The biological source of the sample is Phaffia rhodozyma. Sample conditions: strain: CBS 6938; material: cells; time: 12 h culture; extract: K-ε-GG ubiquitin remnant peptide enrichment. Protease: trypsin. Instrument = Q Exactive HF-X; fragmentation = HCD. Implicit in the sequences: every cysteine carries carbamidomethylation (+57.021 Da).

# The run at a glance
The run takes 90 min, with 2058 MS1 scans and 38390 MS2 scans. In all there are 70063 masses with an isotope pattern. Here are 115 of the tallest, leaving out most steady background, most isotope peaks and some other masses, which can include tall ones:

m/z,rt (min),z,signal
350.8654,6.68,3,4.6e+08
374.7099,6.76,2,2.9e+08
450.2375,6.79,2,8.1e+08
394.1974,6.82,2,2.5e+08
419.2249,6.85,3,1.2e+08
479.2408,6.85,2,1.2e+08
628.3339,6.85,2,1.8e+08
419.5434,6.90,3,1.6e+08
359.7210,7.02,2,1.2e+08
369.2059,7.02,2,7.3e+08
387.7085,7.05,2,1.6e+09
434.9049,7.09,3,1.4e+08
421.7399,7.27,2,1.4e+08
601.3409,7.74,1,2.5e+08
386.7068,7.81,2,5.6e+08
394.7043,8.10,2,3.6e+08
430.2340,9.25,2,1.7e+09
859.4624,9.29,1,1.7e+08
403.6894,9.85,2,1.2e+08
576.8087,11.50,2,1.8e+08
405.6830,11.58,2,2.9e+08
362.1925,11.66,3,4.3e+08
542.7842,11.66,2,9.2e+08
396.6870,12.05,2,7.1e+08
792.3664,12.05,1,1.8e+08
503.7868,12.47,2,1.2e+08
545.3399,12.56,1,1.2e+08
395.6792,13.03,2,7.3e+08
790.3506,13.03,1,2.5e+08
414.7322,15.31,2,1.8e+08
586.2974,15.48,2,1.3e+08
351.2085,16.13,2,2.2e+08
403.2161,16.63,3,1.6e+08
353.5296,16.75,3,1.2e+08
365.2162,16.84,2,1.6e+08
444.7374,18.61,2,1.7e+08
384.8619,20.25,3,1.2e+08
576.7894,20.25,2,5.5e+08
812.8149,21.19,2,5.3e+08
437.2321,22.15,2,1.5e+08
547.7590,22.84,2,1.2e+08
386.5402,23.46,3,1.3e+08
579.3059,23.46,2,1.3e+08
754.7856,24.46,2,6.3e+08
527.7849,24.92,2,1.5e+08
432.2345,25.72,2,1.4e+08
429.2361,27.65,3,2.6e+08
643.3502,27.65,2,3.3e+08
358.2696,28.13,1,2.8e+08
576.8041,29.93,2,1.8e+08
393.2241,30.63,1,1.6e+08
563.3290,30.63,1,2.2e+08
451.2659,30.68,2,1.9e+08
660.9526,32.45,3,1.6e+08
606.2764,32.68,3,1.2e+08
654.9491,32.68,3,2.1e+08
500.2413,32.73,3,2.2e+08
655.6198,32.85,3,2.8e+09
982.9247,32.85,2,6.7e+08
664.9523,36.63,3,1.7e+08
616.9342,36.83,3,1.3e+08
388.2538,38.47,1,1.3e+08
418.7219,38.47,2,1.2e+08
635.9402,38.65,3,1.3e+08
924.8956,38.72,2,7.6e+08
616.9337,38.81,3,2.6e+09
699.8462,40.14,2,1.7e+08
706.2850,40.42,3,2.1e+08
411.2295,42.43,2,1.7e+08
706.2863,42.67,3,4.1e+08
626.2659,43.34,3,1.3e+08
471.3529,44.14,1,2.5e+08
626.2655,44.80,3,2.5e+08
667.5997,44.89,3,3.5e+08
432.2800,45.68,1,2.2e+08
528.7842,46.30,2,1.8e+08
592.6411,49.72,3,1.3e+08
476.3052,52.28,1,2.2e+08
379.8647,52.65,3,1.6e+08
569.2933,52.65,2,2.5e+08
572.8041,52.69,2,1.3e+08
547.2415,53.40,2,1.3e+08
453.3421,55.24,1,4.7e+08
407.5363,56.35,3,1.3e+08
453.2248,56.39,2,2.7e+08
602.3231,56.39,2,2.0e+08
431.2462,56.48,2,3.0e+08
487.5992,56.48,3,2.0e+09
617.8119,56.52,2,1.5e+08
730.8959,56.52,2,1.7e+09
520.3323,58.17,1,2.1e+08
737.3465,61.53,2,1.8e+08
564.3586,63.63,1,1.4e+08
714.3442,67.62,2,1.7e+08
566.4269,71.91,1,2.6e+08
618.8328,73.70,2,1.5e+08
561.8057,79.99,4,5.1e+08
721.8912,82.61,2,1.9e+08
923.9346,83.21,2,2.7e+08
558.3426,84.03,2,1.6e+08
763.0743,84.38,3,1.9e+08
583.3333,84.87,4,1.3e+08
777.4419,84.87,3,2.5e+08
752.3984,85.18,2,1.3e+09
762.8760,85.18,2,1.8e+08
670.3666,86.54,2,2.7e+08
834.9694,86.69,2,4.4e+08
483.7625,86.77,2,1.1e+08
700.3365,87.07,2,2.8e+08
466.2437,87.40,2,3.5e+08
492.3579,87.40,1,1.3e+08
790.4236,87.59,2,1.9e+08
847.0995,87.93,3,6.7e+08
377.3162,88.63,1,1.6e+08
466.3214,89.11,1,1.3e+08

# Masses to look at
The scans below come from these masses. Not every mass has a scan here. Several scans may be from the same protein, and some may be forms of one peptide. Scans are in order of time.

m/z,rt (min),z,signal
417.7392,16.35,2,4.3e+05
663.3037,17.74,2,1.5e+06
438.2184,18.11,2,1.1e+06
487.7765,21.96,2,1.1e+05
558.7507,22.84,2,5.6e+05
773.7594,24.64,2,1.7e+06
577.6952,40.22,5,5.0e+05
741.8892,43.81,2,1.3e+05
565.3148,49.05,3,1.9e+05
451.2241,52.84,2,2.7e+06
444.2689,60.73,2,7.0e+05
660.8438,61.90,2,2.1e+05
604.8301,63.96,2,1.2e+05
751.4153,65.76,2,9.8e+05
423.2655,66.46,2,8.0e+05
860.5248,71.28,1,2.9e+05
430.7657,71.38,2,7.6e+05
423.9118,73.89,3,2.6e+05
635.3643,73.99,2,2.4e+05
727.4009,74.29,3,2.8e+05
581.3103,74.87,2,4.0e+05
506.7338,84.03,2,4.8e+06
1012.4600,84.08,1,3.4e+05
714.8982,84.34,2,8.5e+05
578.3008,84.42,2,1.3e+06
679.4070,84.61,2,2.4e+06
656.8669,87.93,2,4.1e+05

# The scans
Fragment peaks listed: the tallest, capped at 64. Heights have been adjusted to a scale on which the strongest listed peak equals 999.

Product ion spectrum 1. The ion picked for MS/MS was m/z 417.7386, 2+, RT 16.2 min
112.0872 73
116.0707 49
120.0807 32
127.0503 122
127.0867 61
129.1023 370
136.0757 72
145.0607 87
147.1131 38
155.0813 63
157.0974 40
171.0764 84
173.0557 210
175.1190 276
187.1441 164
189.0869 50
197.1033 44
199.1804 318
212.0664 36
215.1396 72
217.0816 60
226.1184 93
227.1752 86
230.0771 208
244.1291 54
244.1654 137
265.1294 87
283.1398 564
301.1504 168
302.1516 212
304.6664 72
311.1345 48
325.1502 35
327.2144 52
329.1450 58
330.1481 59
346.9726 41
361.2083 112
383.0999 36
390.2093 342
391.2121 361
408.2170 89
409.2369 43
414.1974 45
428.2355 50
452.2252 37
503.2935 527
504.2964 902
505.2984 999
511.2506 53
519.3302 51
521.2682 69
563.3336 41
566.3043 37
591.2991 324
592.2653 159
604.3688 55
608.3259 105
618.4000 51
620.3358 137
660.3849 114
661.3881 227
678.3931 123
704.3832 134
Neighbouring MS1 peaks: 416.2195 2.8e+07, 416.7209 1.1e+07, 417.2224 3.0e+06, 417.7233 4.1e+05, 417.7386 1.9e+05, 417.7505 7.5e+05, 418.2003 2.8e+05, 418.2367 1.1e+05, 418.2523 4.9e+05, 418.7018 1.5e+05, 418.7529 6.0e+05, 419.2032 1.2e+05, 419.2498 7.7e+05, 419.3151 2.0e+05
Peak labels: y1 175.12; y5 521.27; y6 620.34; b2 215.14; a2 187.14; Imm-R-NH3 112.09
Interpretation: TLVTSASR
Est. probability: 0.90
Other contenders: none in contention
From: non-specific serine/threonine protein kinase (A0A0F7SH85, Phaffia rhodozyma)

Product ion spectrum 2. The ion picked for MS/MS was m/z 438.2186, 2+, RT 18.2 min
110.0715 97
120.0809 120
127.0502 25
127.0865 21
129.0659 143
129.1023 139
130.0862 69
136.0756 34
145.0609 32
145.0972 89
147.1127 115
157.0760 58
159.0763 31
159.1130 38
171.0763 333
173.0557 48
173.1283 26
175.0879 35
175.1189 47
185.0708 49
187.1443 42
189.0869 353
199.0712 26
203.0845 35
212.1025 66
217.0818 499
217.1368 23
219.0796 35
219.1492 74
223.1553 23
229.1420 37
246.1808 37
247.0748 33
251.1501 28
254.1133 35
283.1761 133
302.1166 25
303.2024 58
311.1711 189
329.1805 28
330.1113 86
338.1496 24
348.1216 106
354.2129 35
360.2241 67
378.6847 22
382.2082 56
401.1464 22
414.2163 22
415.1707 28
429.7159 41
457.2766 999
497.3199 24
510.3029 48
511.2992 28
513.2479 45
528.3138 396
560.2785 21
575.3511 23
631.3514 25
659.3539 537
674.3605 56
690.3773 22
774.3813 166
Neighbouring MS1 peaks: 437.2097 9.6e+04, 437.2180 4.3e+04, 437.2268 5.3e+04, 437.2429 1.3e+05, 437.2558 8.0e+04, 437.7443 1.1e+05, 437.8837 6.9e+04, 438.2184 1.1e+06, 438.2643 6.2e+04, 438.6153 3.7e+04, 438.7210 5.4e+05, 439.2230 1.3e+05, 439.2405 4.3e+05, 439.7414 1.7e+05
Peak labels: y1 147.11; y2 246.18; y3 303.20; y4 360.22; y5 457.28; y5(2+) 229.14; y6 528.31; y7 659.35; y8 774.38; b2 217.08; b3 348.12; y1-H2O 129.10; y1-NH3 130.09; y8-H2O(2+) 378.68; b2-H2O 199.07; b3-H2O 330.11; b4-H2O 401.15; a2 189.09; int. MA-CO 175.09; int. MA 203.08; int. PGG 212.10; int. DM-CO 219.08; int. DM 247.07; int. PGGV 311.17
Interpretation: TDMAPGGVK
Est. probability: 0.99
Other contenders: none in contention
From: Dehydrogenases with different specificities (Related to short-chain alcohol dehydrogenases) (A0A0F7SMX3, Phaffia rhodozyma)

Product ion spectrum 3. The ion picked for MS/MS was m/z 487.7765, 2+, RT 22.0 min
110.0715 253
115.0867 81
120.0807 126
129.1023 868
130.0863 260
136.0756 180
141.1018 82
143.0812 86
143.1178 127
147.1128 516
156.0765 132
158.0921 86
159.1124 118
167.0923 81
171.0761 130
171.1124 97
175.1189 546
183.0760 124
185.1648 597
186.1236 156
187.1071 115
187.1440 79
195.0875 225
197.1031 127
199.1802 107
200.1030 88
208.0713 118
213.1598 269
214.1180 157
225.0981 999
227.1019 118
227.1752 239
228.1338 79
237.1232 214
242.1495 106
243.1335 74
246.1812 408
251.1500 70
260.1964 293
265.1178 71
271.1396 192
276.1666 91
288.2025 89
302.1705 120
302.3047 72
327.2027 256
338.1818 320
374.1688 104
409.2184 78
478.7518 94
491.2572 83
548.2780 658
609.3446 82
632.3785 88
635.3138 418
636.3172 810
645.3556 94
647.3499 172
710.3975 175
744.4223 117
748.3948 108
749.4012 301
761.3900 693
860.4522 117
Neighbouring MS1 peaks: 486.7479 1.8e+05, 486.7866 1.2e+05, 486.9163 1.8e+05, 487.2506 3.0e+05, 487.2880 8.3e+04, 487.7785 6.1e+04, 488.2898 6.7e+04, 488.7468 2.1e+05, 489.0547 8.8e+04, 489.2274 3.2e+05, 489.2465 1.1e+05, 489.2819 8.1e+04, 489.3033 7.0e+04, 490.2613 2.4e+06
Peak labels: y1 175.12; y5 491.26; y6 548.28; y7 647.35; y8 761.39; y9 860.45; b2 213.16; b3 327.20; y1-NH3 158.09; a2 185.16; int. NVG 271.14
Interpretation: IVNVGSTAGR at M+1
Est. probability: 0.99
Other contenders: none in contention
From: Dehydrogenases with different specificities (Related to short-chain alcohol dehydrogenases) (A0A0F7SMX3, Phaffia rhodozyma)

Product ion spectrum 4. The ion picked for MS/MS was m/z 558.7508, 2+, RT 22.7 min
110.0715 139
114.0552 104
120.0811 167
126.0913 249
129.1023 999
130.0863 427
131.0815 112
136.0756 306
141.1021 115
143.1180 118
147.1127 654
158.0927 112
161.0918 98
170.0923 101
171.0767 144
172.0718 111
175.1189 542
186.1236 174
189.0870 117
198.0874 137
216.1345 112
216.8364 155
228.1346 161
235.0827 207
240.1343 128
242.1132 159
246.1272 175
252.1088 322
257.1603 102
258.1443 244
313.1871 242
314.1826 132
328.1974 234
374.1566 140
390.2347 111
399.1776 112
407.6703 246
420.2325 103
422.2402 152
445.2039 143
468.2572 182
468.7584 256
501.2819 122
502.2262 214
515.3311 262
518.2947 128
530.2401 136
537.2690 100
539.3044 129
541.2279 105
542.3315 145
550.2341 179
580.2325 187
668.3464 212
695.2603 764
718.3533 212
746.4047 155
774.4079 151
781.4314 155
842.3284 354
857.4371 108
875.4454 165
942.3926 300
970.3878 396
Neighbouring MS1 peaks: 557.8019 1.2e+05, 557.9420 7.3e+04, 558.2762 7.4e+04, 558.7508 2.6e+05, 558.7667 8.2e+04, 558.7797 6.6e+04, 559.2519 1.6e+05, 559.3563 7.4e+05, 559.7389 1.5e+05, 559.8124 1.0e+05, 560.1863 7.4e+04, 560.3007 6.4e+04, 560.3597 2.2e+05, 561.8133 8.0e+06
Peak labels: no ion series assigned
Interpretation: none found

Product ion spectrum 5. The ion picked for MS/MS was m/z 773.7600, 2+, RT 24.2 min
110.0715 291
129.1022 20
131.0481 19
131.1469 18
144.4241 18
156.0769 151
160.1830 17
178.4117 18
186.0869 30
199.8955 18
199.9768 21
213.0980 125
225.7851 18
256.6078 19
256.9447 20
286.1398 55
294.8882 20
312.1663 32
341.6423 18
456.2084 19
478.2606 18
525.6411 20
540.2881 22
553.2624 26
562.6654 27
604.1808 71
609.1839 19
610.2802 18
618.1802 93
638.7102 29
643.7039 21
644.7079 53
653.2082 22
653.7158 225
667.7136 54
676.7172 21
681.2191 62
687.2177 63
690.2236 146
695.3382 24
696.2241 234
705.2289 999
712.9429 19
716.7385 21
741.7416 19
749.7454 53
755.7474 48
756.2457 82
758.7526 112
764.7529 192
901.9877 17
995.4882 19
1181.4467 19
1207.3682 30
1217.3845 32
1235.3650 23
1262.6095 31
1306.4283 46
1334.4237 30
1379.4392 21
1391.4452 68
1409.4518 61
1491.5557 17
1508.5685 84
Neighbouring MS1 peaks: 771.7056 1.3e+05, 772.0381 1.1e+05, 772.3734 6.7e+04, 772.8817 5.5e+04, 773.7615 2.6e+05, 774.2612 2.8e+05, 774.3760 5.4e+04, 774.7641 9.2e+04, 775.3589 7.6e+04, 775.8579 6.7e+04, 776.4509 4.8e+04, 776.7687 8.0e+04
Peak labels: no ion series assigned
Interpretation: no reliable match

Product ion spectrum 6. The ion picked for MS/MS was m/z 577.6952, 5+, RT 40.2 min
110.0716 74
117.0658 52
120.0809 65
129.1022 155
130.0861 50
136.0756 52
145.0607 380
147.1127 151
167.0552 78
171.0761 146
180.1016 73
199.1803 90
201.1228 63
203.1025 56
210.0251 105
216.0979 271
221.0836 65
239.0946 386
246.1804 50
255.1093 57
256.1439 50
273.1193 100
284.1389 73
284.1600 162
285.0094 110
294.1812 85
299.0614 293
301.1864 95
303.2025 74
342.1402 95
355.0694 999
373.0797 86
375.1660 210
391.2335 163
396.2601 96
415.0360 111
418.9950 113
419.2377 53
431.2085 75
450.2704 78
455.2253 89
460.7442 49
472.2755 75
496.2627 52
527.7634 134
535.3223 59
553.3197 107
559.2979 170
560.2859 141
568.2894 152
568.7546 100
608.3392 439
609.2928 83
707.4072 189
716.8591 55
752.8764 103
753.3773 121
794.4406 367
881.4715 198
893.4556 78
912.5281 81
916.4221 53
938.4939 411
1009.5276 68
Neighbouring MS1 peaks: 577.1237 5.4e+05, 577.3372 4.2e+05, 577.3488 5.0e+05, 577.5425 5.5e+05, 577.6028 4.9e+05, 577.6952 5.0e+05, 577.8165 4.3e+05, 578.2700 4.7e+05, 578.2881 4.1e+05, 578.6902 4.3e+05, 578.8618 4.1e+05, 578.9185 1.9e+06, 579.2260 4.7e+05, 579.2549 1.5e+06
Peak labels: no ion series assigned
Interpretation: none found

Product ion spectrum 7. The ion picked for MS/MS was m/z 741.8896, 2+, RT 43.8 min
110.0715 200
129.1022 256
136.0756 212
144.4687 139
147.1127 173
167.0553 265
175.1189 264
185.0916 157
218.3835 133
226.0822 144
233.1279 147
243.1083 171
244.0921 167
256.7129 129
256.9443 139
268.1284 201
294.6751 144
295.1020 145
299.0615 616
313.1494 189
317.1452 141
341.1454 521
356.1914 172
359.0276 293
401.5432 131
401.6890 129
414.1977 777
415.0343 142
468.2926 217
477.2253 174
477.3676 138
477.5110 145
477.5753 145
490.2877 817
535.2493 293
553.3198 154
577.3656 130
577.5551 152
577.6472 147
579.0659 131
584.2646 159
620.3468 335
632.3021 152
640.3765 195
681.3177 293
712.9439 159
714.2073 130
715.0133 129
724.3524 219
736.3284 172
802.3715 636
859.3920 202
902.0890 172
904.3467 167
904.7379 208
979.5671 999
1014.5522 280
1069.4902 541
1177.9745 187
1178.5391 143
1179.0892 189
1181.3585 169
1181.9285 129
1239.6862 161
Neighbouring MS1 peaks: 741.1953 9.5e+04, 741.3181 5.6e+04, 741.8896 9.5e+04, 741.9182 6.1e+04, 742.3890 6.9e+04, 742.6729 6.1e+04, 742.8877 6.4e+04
Peak labels: y1 175.12; y4 468.29; y6 640.38; y8 979.57; y8(2+) 490.29; y10 1239.69; y10(2+) 620.35; b2 244.09; b3 341.15; b2-H2O 226.08; a3 313.15; Imm-Y 136.08
Interpretation: [+42.0106]-SNPYPK[+114.0429]ATPPVR
Est. probability: 0.99
Other contenders: none in contention
From: Amino acid transporters (A0A0F7SWE4, Phaffia rhodozyma)

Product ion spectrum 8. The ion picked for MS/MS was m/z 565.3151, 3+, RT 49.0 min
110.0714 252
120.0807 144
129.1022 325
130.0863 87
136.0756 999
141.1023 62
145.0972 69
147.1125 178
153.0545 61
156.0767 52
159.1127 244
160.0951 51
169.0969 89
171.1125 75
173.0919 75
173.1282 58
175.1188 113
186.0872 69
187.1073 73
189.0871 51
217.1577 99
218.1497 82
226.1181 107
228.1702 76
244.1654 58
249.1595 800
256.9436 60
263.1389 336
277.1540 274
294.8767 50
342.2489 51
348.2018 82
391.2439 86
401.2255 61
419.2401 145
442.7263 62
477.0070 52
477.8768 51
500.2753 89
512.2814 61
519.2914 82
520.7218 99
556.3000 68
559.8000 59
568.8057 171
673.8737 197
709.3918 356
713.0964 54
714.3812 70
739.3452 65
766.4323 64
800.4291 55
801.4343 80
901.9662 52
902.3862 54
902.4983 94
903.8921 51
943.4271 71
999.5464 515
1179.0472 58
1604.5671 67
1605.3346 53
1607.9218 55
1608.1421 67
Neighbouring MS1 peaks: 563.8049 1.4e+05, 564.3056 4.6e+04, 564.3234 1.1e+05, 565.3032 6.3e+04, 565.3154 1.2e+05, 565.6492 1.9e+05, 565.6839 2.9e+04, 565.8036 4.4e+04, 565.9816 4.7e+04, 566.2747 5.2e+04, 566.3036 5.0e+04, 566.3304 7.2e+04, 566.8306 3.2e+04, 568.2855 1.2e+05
Peak labels: y1 147.11; y2 218.15; y7 902.50; y8 999.55; y8(2+) 500.28; y9(2+) 568.81; y11(2+) 673.87; y12(2+) 709.39; b2 277.15; y1-H2O 129.10; y1-NH3 130.09; y9-H2O(2+) 559.80; a2 249.16; int. AP-CO 141.10; int. AP 169.10; int. PLH 348.20; int. APLH 419.24; Imm-H 110.07; Imm-Y 136.08
Interpretation: YLAPLHPAEEK[+114.0429]LAK
Est. probability: 0.99
Other contenders: none in contention
From: Lysophospholipase (A0A0F7SNJ5, Phaffia rhodozyma)

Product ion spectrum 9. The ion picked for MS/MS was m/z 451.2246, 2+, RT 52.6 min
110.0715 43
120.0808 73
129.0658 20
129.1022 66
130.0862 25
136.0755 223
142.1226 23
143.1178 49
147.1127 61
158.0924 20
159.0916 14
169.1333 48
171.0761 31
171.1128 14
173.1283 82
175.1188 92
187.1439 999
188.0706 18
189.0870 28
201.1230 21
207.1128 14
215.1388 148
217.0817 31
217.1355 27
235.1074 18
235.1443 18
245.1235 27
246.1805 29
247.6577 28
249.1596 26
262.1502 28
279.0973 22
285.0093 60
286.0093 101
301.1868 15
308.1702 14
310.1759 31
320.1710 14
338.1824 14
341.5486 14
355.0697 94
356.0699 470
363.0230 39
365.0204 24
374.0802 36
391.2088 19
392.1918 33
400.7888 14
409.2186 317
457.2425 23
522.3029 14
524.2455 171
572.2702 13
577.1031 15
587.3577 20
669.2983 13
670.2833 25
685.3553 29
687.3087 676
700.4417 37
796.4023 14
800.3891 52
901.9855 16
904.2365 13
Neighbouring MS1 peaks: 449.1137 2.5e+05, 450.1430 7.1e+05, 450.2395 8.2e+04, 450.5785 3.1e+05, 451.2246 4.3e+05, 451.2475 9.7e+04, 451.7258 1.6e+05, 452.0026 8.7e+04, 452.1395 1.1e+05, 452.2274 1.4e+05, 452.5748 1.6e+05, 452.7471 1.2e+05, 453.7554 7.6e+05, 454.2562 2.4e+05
Peak labels: y1 175.12; y2 262.15; y3 409.22; y4 524.25; y5 687.31; y6 800.39; b2 215.14; y1-NH3 158.09; y2-NH3 245.12; y3-H2O 391.21; y3-NH3 392.19; y5-H2O 669.30; y5-NH3 670.28; a2 187.14; int. FS-CO 207.11; int. FS 235.11; int. YD 279.10; Imm-F 120.08; Imm-Y 136.08
Interpretation: TLYDFSR
Est. probability: 0.99
Other contenders: none in contention
From: Predicted membrane protein (A0A0F7SMB0, Phaffia rhodozyma)

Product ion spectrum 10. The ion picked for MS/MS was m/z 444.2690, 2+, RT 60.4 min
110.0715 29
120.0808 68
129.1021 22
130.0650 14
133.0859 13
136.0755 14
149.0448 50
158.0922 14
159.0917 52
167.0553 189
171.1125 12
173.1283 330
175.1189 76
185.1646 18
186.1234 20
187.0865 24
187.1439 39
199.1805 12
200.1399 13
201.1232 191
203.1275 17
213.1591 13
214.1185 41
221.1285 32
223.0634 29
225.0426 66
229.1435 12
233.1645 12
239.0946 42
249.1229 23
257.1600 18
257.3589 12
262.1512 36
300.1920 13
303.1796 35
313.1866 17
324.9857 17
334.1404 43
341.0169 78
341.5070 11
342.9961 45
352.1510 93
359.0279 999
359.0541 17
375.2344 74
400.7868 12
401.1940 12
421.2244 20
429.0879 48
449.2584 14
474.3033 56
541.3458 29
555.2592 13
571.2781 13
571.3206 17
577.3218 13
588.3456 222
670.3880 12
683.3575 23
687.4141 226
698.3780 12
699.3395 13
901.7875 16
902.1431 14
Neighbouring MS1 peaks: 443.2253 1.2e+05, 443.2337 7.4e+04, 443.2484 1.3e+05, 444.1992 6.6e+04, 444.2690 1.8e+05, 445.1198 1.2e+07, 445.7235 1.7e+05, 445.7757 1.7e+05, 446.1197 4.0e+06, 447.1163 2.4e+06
Peak labels: y1 175.12; y2 262.15; y3 375.23; y4 474.30; y5 588.35; y6 687.41; b2 201.12; b3 300.19; y1-NH3 158.09; y4-NH3(2+) 229.14; y5-NH3 571.32; y6-NH3 670.39; a2 173.13; int. VNV 313.19
Interpretation: SLVNVLSR
Est. probability: 0.99
Other contenders: none in contention
From: Phospholipase A2-activating protein (Contains WD40 repeats) (A0A0F7SR46, Phaffia rhodozyma)

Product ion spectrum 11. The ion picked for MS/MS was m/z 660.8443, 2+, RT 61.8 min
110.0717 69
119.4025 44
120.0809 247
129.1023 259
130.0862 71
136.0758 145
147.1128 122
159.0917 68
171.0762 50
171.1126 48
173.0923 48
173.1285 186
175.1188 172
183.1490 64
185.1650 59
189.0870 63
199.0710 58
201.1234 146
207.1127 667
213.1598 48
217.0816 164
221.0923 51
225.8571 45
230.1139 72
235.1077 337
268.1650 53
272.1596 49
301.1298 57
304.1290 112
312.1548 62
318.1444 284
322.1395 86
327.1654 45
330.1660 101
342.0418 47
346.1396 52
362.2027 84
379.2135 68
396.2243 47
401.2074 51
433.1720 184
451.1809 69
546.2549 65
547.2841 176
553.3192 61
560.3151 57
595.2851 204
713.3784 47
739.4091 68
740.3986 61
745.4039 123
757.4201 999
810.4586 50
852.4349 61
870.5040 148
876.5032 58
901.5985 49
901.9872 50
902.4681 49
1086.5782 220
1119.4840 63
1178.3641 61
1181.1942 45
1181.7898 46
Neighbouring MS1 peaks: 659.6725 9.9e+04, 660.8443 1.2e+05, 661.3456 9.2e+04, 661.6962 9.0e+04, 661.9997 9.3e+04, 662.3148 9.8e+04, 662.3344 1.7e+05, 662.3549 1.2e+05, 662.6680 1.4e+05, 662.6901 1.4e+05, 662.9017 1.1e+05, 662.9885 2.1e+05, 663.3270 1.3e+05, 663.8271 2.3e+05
Peak labels: y1 147.11; y3 362.20; y5 547.28; y7 757.42; y7(2+) 379.21; y8 870.50; y10 1086.58; b2 235.11; b3 322.14; b4 451.18; y1-H2O 129.10; y1-NH3 130.09; y7-H2O 739.41; y7-NH3 740.40; b3-H2O 304.13; b4-H2O 433.17; b5-H2O 546.25; a2 207.11; int. IG 171.11; int. SE-CO 189.09; int. SE-H2O 199.07; int. SE 217.08; int. QT 230.11; int. PIG 268.17; int. SEL-H2O 312.15; int. SEL 330.17; int. PIGQ 396.22; Imm-F 120.08
Interpretation: SFSELPIGQTNK
Est. probability: 0.99
Other contenders: none in contention
From: Phospholipase A2-activating protein (Contains WD40 repeats) (A0A0F7SR46, Phaffia rhodozyma)

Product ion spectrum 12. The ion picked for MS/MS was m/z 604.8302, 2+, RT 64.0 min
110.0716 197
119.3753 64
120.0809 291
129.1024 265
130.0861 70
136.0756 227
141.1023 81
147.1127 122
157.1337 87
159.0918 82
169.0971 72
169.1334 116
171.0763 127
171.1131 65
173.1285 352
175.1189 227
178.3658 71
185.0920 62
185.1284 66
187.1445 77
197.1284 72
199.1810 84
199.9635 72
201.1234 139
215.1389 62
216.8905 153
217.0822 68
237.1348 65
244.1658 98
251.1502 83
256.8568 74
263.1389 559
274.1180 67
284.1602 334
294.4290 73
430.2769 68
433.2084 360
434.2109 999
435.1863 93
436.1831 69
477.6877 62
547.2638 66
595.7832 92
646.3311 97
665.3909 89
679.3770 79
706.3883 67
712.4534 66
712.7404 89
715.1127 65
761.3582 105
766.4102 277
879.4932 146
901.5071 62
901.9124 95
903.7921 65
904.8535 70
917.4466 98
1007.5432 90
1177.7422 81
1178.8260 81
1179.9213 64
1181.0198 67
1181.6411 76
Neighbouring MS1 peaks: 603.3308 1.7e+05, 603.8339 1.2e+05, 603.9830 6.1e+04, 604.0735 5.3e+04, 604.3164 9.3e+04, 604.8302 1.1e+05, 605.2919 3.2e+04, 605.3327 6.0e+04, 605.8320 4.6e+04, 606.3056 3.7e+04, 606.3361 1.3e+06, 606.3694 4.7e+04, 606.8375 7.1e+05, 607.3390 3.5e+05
Peak labels: no ion series assigned
Interpretation: no peptide assigned

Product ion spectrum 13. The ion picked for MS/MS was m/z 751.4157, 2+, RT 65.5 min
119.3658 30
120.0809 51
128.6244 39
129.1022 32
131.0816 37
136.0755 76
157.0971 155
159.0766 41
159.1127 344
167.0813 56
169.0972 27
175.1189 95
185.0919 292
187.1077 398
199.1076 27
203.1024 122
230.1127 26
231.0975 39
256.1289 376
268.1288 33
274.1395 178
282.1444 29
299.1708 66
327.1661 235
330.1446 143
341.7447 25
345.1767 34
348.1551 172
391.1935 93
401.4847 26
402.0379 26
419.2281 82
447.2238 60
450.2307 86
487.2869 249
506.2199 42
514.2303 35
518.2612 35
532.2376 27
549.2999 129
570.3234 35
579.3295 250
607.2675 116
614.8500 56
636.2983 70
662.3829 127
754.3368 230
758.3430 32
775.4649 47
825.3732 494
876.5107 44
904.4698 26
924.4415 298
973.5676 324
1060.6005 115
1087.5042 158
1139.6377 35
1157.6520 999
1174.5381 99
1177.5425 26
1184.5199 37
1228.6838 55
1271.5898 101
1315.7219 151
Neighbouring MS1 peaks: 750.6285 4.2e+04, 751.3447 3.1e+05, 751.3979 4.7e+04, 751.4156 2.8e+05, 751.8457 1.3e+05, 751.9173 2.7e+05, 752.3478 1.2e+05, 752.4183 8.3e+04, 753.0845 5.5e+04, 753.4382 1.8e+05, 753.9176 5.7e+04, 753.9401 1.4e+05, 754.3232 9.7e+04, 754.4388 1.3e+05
Peak labels: y1 175.12; y4 450.23; y5 549.30; y6 662.38; y7 775.46; y8 876.51; y9 973.57; y9(2+) 487.29; y10 1060.60; y11 1157.65; y11(2+) 579.33; y12 1228.68; y12(2+) 614.85; y13 1315.72; b2 187.11; b3 274.14; b4 345.18; b12 1139.64; y11-H2O(2+) 570.32; b2-H2O 169.10; b3-H2O 256.13; b4-H2O 327.17; a2 159.11; int. SA-CO 131.08; int. PS-CO 157.10; int. SA 159.08; int. PS-H2O 167.08; int. PS 185.09; int. PT 199.11; int. PSP 282.14
Interpretation: SVSAPSPTLIVSTSR
Est. probability: 0.99
Other contenders: none in contention
From: Phospholipase A2-activating protein (Contains WD40 repeats) (A0A0F7SR46, Phaffia rhodozyma)

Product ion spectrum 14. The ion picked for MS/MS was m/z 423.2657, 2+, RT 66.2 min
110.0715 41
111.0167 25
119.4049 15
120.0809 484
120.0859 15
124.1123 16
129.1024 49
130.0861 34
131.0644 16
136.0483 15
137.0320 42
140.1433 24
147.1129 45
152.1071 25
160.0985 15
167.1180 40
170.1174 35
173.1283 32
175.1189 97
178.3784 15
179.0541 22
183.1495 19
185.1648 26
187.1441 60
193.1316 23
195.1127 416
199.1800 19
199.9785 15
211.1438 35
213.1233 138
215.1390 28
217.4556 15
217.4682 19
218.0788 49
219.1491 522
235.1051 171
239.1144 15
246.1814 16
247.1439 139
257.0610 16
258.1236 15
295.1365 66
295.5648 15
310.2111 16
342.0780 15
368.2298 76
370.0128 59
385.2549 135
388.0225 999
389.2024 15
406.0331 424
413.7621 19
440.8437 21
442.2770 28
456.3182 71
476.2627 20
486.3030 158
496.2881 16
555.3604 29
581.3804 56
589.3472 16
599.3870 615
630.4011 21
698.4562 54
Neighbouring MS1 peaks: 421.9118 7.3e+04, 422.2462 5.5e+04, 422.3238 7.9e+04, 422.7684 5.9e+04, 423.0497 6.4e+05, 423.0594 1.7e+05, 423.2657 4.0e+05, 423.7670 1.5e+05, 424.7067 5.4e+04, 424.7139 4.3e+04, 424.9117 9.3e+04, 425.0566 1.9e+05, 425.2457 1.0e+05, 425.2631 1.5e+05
Peak labels: y1 175.12; y3 385.25; y4 486.30; y5 599.39; y6 698.46; b2 247.14; y3-NH3 368.23; y5-H2O 581.38; a2 219.15; int. PI-CO 183.15; int. LT-CO 187.14; int. PI 211.14; int. LT 215.14; Imm-F 120.08
Interpretation: FVLTPIR
Est. probability: 0.99
Other contenders: none in contention
From: RNA-binding protein required for biogenesis of the ribosomal 60S subunit (A0A0F7SMI9, Phaffia rhodozyma)

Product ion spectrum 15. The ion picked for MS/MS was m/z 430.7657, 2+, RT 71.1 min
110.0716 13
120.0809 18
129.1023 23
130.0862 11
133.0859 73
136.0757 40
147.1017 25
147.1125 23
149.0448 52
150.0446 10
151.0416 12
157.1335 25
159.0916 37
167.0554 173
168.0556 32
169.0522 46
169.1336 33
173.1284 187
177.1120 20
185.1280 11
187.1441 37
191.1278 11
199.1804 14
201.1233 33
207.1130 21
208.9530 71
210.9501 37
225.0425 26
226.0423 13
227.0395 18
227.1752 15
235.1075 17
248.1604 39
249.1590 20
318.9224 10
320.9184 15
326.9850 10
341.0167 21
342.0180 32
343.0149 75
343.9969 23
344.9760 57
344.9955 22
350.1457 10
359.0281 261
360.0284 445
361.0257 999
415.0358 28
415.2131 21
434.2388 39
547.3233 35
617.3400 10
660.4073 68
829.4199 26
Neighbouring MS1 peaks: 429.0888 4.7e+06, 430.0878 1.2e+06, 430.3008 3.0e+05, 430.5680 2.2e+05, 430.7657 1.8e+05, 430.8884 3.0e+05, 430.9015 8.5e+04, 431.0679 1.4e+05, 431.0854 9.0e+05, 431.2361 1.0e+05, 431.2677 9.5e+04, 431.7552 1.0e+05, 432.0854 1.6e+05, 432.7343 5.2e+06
Peak labels: y1 147.11; y2 248.16; y3 434.24; y4 547.32; y5 660.41; b2 201.12; y1-H2O 129.10; y1-NH3 130.09; a2 173.13; Imm-W 159.09
Interpretation: SIILWTK
Est. probability: 0.90
Other contenders: none in contention
From: Phospholipase A2-activating protein (Contains WD40 repeats) (A0A0F7SR46, Phaffia rhodozyma)

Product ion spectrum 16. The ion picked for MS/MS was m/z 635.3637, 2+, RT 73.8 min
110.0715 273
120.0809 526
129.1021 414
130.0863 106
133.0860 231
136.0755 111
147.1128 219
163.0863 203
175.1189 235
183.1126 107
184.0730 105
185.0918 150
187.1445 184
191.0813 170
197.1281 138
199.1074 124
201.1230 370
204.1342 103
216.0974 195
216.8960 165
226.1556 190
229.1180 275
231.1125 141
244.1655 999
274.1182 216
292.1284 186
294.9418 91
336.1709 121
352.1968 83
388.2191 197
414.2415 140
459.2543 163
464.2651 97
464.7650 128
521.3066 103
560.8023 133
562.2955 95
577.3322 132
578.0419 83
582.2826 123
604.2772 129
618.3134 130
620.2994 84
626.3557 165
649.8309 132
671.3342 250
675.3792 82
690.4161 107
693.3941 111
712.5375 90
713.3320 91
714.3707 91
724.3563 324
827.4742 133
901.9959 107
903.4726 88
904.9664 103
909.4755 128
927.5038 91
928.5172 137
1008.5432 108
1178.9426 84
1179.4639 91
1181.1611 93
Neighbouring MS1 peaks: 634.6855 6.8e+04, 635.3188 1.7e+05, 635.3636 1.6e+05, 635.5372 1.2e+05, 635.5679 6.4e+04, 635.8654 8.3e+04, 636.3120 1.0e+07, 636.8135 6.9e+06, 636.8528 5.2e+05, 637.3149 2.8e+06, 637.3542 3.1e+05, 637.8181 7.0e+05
Peak labels: y1 147.11; y2 244.17; y5 577.33; y6 690.42; y7 827.47; y7(2+) 414.24; y8 928.52; y8(2+) 464.77; y9(2+) 521.31; b2 229.12; b6 693.39; y1-H2O 129.10; y1-NH3 130.09; y2-H2O 226.16; b5-H2O 562.30; b6-H2O 675.38; b8-H2O 909.48; b9-H2O 1008.54; a2 201.12; parent-H2O(2+) 626.36; int. VP 197.13; int. LTH 352.20; Imm-H 110.07; Imm-F 120.08
Interpretation: EVLTHIFSVPK
Est. probability: 0.99
Other contenders: none in contention
From: RNA-binding protein required for biogenesis of the ribosomal 60S subunit (A0A0F7SMI9, Phaffia rhodozyma)

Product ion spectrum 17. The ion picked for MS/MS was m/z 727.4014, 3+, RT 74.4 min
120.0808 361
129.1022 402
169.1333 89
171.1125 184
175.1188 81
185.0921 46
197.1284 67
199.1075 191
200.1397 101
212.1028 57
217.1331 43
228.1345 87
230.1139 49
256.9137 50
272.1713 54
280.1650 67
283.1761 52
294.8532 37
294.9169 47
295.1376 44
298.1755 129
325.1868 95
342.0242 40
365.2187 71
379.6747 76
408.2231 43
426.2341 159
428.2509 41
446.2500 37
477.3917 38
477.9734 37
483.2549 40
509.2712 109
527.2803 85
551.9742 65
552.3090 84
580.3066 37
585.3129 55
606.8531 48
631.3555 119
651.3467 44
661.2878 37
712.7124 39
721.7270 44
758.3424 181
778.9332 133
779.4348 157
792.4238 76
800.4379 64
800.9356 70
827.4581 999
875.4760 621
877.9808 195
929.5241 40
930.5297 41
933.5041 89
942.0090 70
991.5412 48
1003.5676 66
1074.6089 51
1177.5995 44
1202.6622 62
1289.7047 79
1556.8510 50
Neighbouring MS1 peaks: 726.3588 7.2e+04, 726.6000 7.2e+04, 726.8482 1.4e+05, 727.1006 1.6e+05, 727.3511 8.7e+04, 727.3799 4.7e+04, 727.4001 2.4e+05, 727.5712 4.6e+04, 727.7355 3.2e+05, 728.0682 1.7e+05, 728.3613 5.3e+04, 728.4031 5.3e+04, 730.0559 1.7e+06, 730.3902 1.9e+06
Peak labels: y1 175.12; y2 272.17; y5 631.36; y7 875.48; y8 1003.57; y9 1074.61; y11 1202.66; y12 1289.70; y15 1556.85; y15(2+) 778.93; y16(2+) 827.46; y17(2+) 877.98; y18(2+) 942.01; y19(2+) 991.54; b2 199.11; b3 298.18; b4 426.23; b5 527.28; b8 792.42; y18-NH3(2+) 933.50; b3-H2O 280.17; b4-H2O 408.22; b5-H2O 509.27; a2 171.11; parent-NH3(3+) 721.73; int. PV-CO 169.13; int. PV 197.13; int. AK 200.14; int. QT-H2O 212.10; int. VQ 228.13; int. QT 230.11; int. PVQ 325.19; int. PPAV 365.22; int. PAVSGA 483.25; Imm-F 120.08; y15(2+) iso1 779.43
Interpretation: TPVQTPPAVSGAAKPFPYVPR
Est. probability: 0.99
Other contenders: none in contention
From: Uncharacterized conserved protein (A0A0F7SPX5, Phaffia rhodozyma)

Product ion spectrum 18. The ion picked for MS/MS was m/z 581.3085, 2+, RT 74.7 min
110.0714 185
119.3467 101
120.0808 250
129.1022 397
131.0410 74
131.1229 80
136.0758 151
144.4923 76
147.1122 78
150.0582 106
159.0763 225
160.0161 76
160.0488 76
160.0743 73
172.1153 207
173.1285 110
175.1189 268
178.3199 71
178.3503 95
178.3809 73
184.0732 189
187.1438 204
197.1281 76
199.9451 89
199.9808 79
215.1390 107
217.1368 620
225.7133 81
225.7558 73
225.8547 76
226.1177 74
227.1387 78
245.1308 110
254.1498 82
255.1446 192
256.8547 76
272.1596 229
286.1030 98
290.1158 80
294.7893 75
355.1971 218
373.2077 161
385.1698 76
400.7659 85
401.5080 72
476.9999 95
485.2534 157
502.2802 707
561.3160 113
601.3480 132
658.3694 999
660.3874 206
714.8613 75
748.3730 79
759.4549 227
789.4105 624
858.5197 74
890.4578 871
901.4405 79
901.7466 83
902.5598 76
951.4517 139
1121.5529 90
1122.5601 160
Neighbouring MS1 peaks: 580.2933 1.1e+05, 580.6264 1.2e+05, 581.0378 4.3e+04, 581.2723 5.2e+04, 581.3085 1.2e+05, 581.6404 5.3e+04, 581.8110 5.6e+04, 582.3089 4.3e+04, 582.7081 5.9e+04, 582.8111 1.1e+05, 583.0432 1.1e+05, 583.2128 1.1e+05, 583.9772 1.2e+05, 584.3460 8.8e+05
Peak labels: y1 175.12; y4 502.28; y5 601.35; y6 658.37; y7 789.41; y8 890.46; b2 159.08; b3 272.16; b4 373.21; y4-NH3 485.25; b3-H2O 254.15; b4-H2O 355.20; int. LT-CO 187.14; int. VP 197.13; int. LT 215.14; int. TMG 290.12
Interpretation: TGLTMGVPMVR
Est. probability: 0.99
Other contenders: none in contention
From: ATPase, vacuolar ER assembly factor, Vma12 (A0A0F7SSU7, Phaffia rhodozyma)

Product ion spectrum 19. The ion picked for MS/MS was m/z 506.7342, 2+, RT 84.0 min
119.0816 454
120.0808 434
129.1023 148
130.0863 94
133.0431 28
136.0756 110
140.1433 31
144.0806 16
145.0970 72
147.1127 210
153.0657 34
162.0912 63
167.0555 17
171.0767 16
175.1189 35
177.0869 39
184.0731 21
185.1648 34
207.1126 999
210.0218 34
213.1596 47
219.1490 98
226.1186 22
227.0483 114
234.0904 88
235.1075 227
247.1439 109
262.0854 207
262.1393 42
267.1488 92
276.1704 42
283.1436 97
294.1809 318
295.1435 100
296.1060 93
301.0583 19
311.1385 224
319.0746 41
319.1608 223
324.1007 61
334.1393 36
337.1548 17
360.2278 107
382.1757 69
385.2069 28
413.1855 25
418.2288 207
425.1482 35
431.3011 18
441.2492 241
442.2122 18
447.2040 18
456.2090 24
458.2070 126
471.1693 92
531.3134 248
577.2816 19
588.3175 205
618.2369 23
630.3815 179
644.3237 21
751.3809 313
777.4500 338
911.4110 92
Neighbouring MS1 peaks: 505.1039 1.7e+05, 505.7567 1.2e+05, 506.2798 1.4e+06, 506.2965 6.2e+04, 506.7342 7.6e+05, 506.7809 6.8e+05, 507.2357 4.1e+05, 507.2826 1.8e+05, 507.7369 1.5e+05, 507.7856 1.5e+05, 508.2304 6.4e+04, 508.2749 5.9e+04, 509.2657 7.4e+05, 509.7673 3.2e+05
Peak labels: y1 147.11; y2 294.18; y3 441.25; y4 588.32; y5 751.38; y6 911.41; y6(2+) 456.21; b2 262.09; b3 425.15; y1-H2O 129.10; y1-NH3 130.09; y2-H2O 276.17; a2 234.09; int. FFF 442.21; int. YFF 458.21; int. CYF 471.17; int. CYFF 618.24; Imm-F 120.08; Imm-C(cam) 133.04; Imm-Y 136.08
Interpretation: TCYFFFK
Est. probability: 0.99
Other contenders: none in contention
From: Predicted membrane protein (A0A0F7SKR9, Phaffia rhodozyma)
Probable co-eluting peptide: SFFVLVGDK/2 at m/z 506.28, with b2 235.11; y2 262.14; y3 319.16; b3 382.18; y4 418.23; y5 531.31; y6 630.38; y7 777.45

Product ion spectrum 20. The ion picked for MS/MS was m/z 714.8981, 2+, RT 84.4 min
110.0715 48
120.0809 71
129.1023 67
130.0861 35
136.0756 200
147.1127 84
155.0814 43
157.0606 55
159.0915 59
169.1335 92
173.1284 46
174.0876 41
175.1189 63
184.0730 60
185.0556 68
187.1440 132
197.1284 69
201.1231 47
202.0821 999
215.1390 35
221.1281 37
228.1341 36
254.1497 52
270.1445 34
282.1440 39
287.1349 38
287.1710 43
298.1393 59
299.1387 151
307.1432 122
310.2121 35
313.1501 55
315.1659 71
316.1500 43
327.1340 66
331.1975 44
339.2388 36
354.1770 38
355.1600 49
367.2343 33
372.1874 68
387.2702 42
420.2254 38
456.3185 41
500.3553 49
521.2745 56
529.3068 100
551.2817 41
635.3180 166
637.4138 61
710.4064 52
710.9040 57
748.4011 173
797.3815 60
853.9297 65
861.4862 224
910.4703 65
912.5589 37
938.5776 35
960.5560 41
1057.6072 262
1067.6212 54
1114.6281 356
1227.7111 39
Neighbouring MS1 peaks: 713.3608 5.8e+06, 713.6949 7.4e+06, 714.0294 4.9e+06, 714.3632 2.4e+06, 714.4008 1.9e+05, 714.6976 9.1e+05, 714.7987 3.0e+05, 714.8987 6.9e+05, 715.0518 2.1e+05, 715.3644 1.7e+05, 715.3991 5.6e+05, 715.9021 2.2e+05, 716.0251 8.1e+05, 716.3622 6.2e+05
Peak labels: y1 147.11; y2 307.14; y3 420.23; y4 521.27; y5 635.32; y6 748.40; y7 861.49; y8 960.56; y9 1057.61; y9(2+) 529.31; y10 1114.63; y11 1227.71; b2 202.08; b3 315.17; b4 372.19; y1-H2O 129.10; y1-NH3 130.09; b2-H2O 184.07; b2-NH3 185.06; b3-NH3 298.14; b4-H2O 354.18; b4-NH3 355.16; b6-NH3 551.28; a2 174.09; a3 287.17; int. GP 155.08; int. PV-CO 169.13; int. TL-CO 187.14; int. PV 197.13; int. TL 215.14; int. NI 228.13; int. GPV 254.15; int. PVL 310.21; int. IGPV 367.23
Interpretation: SNIGPVLLNTLCK
Est. probability: 0.99
Other contenders: none in contention
From: Phospholipase A2-activating protein (Contains WD40 repeats) (A0A0F7SR46, Phaffia rhodozyma)

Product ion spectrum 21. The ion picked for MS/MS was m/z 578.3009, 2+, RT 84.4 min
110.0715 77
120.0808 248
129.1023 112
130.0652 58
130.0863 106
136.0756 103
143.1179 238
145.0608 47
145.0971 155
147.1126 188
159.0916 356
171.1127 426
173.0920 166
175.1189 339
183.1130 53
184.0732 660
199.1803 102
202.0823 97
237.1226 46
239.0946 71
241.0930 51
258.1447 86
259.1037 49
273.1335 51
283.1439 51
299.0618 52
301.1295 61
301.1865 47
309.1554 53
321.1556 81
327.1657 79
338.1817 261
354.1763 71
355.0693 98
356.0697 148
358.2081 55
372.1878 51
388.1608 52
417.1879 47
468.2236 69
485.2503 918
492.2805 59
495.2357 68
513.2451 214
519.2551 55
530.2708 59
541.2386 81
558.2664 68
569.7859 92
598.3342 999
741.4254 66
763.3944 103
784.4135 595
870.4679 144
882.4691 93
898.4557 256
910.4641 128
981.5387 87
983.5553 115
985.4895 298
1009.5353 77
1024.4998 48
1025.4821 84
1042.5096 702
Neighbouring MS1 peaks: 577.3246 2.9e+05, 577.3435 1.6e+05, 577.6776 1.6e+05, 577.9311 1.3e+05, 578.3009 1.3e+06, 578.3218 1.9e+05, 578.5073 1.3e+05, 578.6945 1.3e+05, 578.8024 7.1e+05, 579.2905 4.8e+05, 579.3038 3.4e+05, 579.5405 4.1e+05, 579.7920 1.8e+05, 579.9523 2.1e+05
Peak labels: y1 175.12; y2 338.18; y3 485.25; y4 598.33; y5 784.41; y6 898.46; y7 985.49; y8 1042.51; b2 171.11; b3 258.14; b4 372.19; b5 558.27; y2-NH3 321.16; y3-NH3 468.22; y8-H2O 1024.50; y8-NH3 1025.48; y8-NH3(2+) 513.25; b4-H2O 354.18; b5-NH3 541.24; a2 143.12; a5 530.27; parent-NH3(2+) 569.79; int. GS 145.06; int. SN-H2O 184.07; int. SN 202.08; int. GSN-H2O 241.09; int. GSN 259.10; int. NW-CO 273.13; int. NW 301.13; int. SNW 388.16; Imm-F 120.08; Imm-Y 136.08; Imm-W 159.09
Interpretation: LGSNWIFYR
Est. probability: 0.99
Other contenders: none in contention
From: Lysophospholipase (A0A0F7SNJ5, Phaffia rhodozyma)

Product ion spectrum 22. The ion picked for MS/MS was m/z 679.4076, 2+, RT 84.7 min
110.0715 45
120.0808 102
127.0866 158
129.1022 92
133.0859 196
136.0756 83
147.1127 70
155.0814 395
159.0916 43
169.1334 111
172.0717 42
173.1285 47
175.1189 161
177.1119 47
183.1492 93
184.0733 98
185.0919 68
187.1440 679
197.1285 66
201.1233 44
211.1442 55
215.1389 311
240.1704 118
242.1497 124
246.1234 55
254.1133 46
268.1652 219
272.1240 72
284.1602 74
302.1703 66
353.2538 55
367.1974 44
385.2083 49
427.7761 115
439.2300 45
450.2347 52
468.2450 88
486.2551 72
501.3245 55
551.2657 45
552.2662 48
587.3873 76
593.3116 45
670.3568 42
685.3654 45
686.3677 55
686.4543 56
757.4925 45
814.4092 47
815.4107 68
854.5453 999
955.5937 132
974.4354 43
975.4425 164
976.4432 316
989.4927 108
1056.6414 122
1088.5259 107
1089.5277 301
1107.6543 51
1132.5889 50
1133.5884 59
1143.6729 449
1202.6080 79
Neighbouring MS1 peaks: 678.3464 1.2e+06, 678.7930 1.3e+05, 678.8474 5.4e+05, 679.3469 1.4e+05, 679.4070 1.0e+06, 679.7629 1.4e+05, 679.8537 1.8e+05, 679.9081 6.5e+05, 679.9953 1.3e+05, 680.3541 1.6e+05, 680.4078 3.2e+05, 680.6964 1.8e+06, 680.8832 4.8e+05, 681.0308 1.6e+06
Peak labels: y1 175.12; y5 587.39; y6 686.45; y7 757.49; y8 854.55; y8(2+) 427.78; y9 955.59; y10 1056.64; y11 1143.67; b2 215.14; b3 302.17; b2-H2O 197.13; b3-H2O 284.16; b4-H2O 385.21; b5-H2O 486.26; a2 187.14; int. LS-CO 173.13; int. LS 201.12; int. PAV 268.17
Interpretation: TLSTTPAVLSLVR
Est. probability: 0.99
Other contenders: none in contention
From: D-lactate dehydratase (A0A0F7SQC6, Phaffia rhodozyma)

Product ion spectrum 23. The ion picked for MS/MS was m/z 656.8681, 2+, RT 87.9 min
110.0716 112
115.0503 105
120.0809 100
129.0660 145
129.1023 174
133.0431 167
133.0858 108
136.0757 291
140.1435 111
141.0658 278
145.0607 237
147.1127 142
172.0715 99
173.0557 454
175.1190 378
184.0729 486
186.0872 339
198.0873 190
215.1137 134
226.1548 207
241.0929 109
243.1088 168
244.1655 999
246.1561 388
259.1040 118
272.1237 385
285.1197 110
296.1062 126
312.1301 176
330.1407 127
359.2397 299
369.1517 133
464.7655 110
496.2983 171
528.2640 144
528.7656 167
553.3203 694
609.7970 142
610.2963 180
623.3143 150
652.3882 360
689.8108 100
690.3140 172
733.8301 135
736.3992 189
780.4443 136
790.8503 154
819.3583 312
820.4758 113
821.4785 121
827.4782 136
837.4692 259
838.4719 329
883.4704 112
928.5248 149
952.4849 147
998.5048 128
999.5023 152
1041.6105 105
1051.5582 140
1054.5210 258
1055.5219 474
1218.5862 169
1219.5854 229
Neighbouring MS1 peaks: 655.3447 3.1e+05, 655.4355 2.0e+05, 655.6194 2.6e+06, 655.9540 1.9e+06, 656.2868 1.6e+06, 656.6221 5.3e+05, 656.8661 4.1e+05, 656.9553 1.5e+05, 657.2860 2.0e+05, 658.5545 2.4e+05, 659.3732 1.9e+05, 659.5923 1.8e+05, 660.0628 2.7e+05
Relative to scan 16, the neutral mass is about 43.01 Da heavier. Recurring here: scan 16's y1, y2, y7, y8 and y8(2+). Moved by the same mass: scan 16's b2 to 272.12, b6 to 736.40.
Peak labels: y1 147.11; y2 244.17; y7 827.48; y8 928.52; y8(2+) 464.77; y9 1041.61; b1 173.06; b2 272.12; b5 623.31; b6 736.40; b7 883.47; y1-H2O 129.10; y2-H2O 226.15; b8-H2O 952.48; b9-H2O 1051.56; a1 145.06; Imm-H 110.07; Imm-F 120.08
Interpretation: [+43.0058]-EVLTHIFSVPK
Est. probability: 0.90
Other contenders: none in contention
From: RNA-binding protein required for biogenesis of the ribosomal 60S subunit (A0A0F7SMI9, Phaffia rhodozyma)

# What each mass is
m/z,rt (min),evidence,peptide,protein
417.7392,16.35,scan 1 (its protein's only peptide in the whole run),TLVTSASR,non-specific serine/threonine protein kinase (A0A0F7SH85) (rests on one peptide)
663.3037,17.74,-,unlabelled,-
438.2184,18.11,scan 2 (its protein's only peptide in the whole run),TDMAPGGVK,Dehydrogenases with different specificities (Related to short-chain alcohol dehydrogenases) (A0A0F7SMX3) (rests on one peptide)
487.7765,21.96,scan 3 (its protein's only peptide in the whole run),IVNVGSTAGR at M+1,Dehydrogenases with different specificities (Related to short-chain alcohol dehydrogenases) (A0A0F7SMX3) (rests on one peptide)
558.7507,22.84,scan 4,unlabelled,-
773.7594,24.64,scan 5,unlabelled,-
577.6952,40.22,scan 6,unlabelled,-
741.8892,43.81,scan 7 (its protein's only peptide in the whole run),[+42.0106]-SNPYPK[+114.0429]ATPPVR,Amino acid transporters (A0A0F7SWE4) (rests on one peptide)
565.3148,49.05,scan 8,YLAPLHPAEEK[+114.0429]LAK,Lysophospholipase (A0A0F7SNJ5)
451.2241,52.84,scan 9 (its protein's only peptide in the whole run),TLYDFSR,Predicted membrane protein (A0A0F7SMB0) (rests on one peptide)
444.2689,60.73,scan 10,SLVNVLSR,Phospholipase A2-activating protein (Contains WD40 repeats) (A0A0F7SR46)
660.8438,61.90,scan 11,SFSELPIGQTNK,Phospholipase A2-activating protein (Contains WD40 repeats) (A0A0F7SR46)
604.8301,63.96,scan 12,unlabelled,-
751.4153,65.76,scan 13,SVSAPSPTLIVSTSR,Phospholipase A2-activating protein (Contains WD40 repeats) (A0A0F7SR46)
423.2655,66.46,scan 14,FVLTPIR,RNA-binding protein required for biogenesis of the ribosomal 60S subunit (A0A0F7SMI9)
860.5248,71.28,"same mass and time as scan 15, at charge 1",SIILWTK,Phospholipase A2-activating protein (Contains WD40 repeats) (A0A0F7SR46)
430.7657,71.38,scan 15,SIILWTK,Phospholipase A2-activating protein (Contains WD40 repeats) (A0A0F7SR46)
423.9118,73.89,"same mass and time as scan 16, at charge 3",EVLTHIFSVPK,RNA-binding protein required for biogenesis of the ribosomal 60S subunit (A0A0F7SMI9)
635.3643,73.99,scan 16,EVLTHIFSVPK,RNA-binding protein required for biogenesis of the ribosomal 60S subunit (A0A0F7SMI9)
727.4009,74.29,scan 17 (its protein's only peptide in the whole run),TPVQTPPAVSGAAKPFPYVPR,Uncharacterized conserved protein (A0A0F7SPX5) (rests on one peptide)
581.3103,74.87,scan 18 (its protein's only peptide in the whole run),TGLTMGVPMVR,"ATPase, vacuolar ER assembly factor, Vma12 (A0A0F7SSU7) (rests on one peptide)"
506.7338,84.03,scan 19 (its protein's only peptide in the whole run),TCYFFFK,Predicted membrane protein (A0A0F7SKR9) (rests on one peptide)
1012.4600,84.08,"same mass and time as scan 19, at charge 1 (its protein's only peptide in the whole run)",TCYFFFK,Predicted membrane protein (A0A0F7SKR9) (rests on one peptide)
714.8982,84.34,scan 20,SNIGPVLLNTLCK,Phospholipase A2-activating protein (Contains WD40 repeats) (A0A0F7SR46)
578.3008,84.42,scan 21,LGSNWIFYR,Lysophospholipase (A0A0F7SNJ5)
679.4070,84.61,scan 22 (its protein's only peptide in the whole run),TLSTTPAVLSLVR,D-lactate dehydratase (A0A0F7SQC6) (rests on one peptide)
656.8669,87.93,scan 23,[+43.0058]-EVLTHIFSVPK,RNA-binding protein required for biogenesis of the ribosomal 60S subunit (A0A0F7SMI9)

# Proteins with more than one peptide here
- Scans 2 and 3: 2 peptides of Dehydrogenases with different specificities (Related to short-chain alcohol dehydrogenases) (A0A0F7SMX3, Phaffia rhodozyma). These scans cover residues 141-150 and 232-240 of its 273 residues.
- Scans 8 and 21: 2 peptides of Lysophospholipase (A0A0F7SNJ5, Phaffia rhodozyma). These scans cover residues 18-31 and 68-76 of its 390 residues.
- Scans 10, 11, 13, 15 and 20: 5 peptides of Phospholipase A2-activating protein (Contains WD40 repeats) (A0A0F7SR46, Phaffia rhodozyma). These scans cover residues 22-36, 182-188, 639-646, 739-750 and 775-787 of its 855 residues.
- Scans 14, 16 and 23: 2 peptides of RNA-binding protein required for biogenesis of the ribosomal 60S subunit (A0A0F7SMI9, Phaffia rhodozyma). These scans cover residues 179-189 and 241-247 of its 313 residues.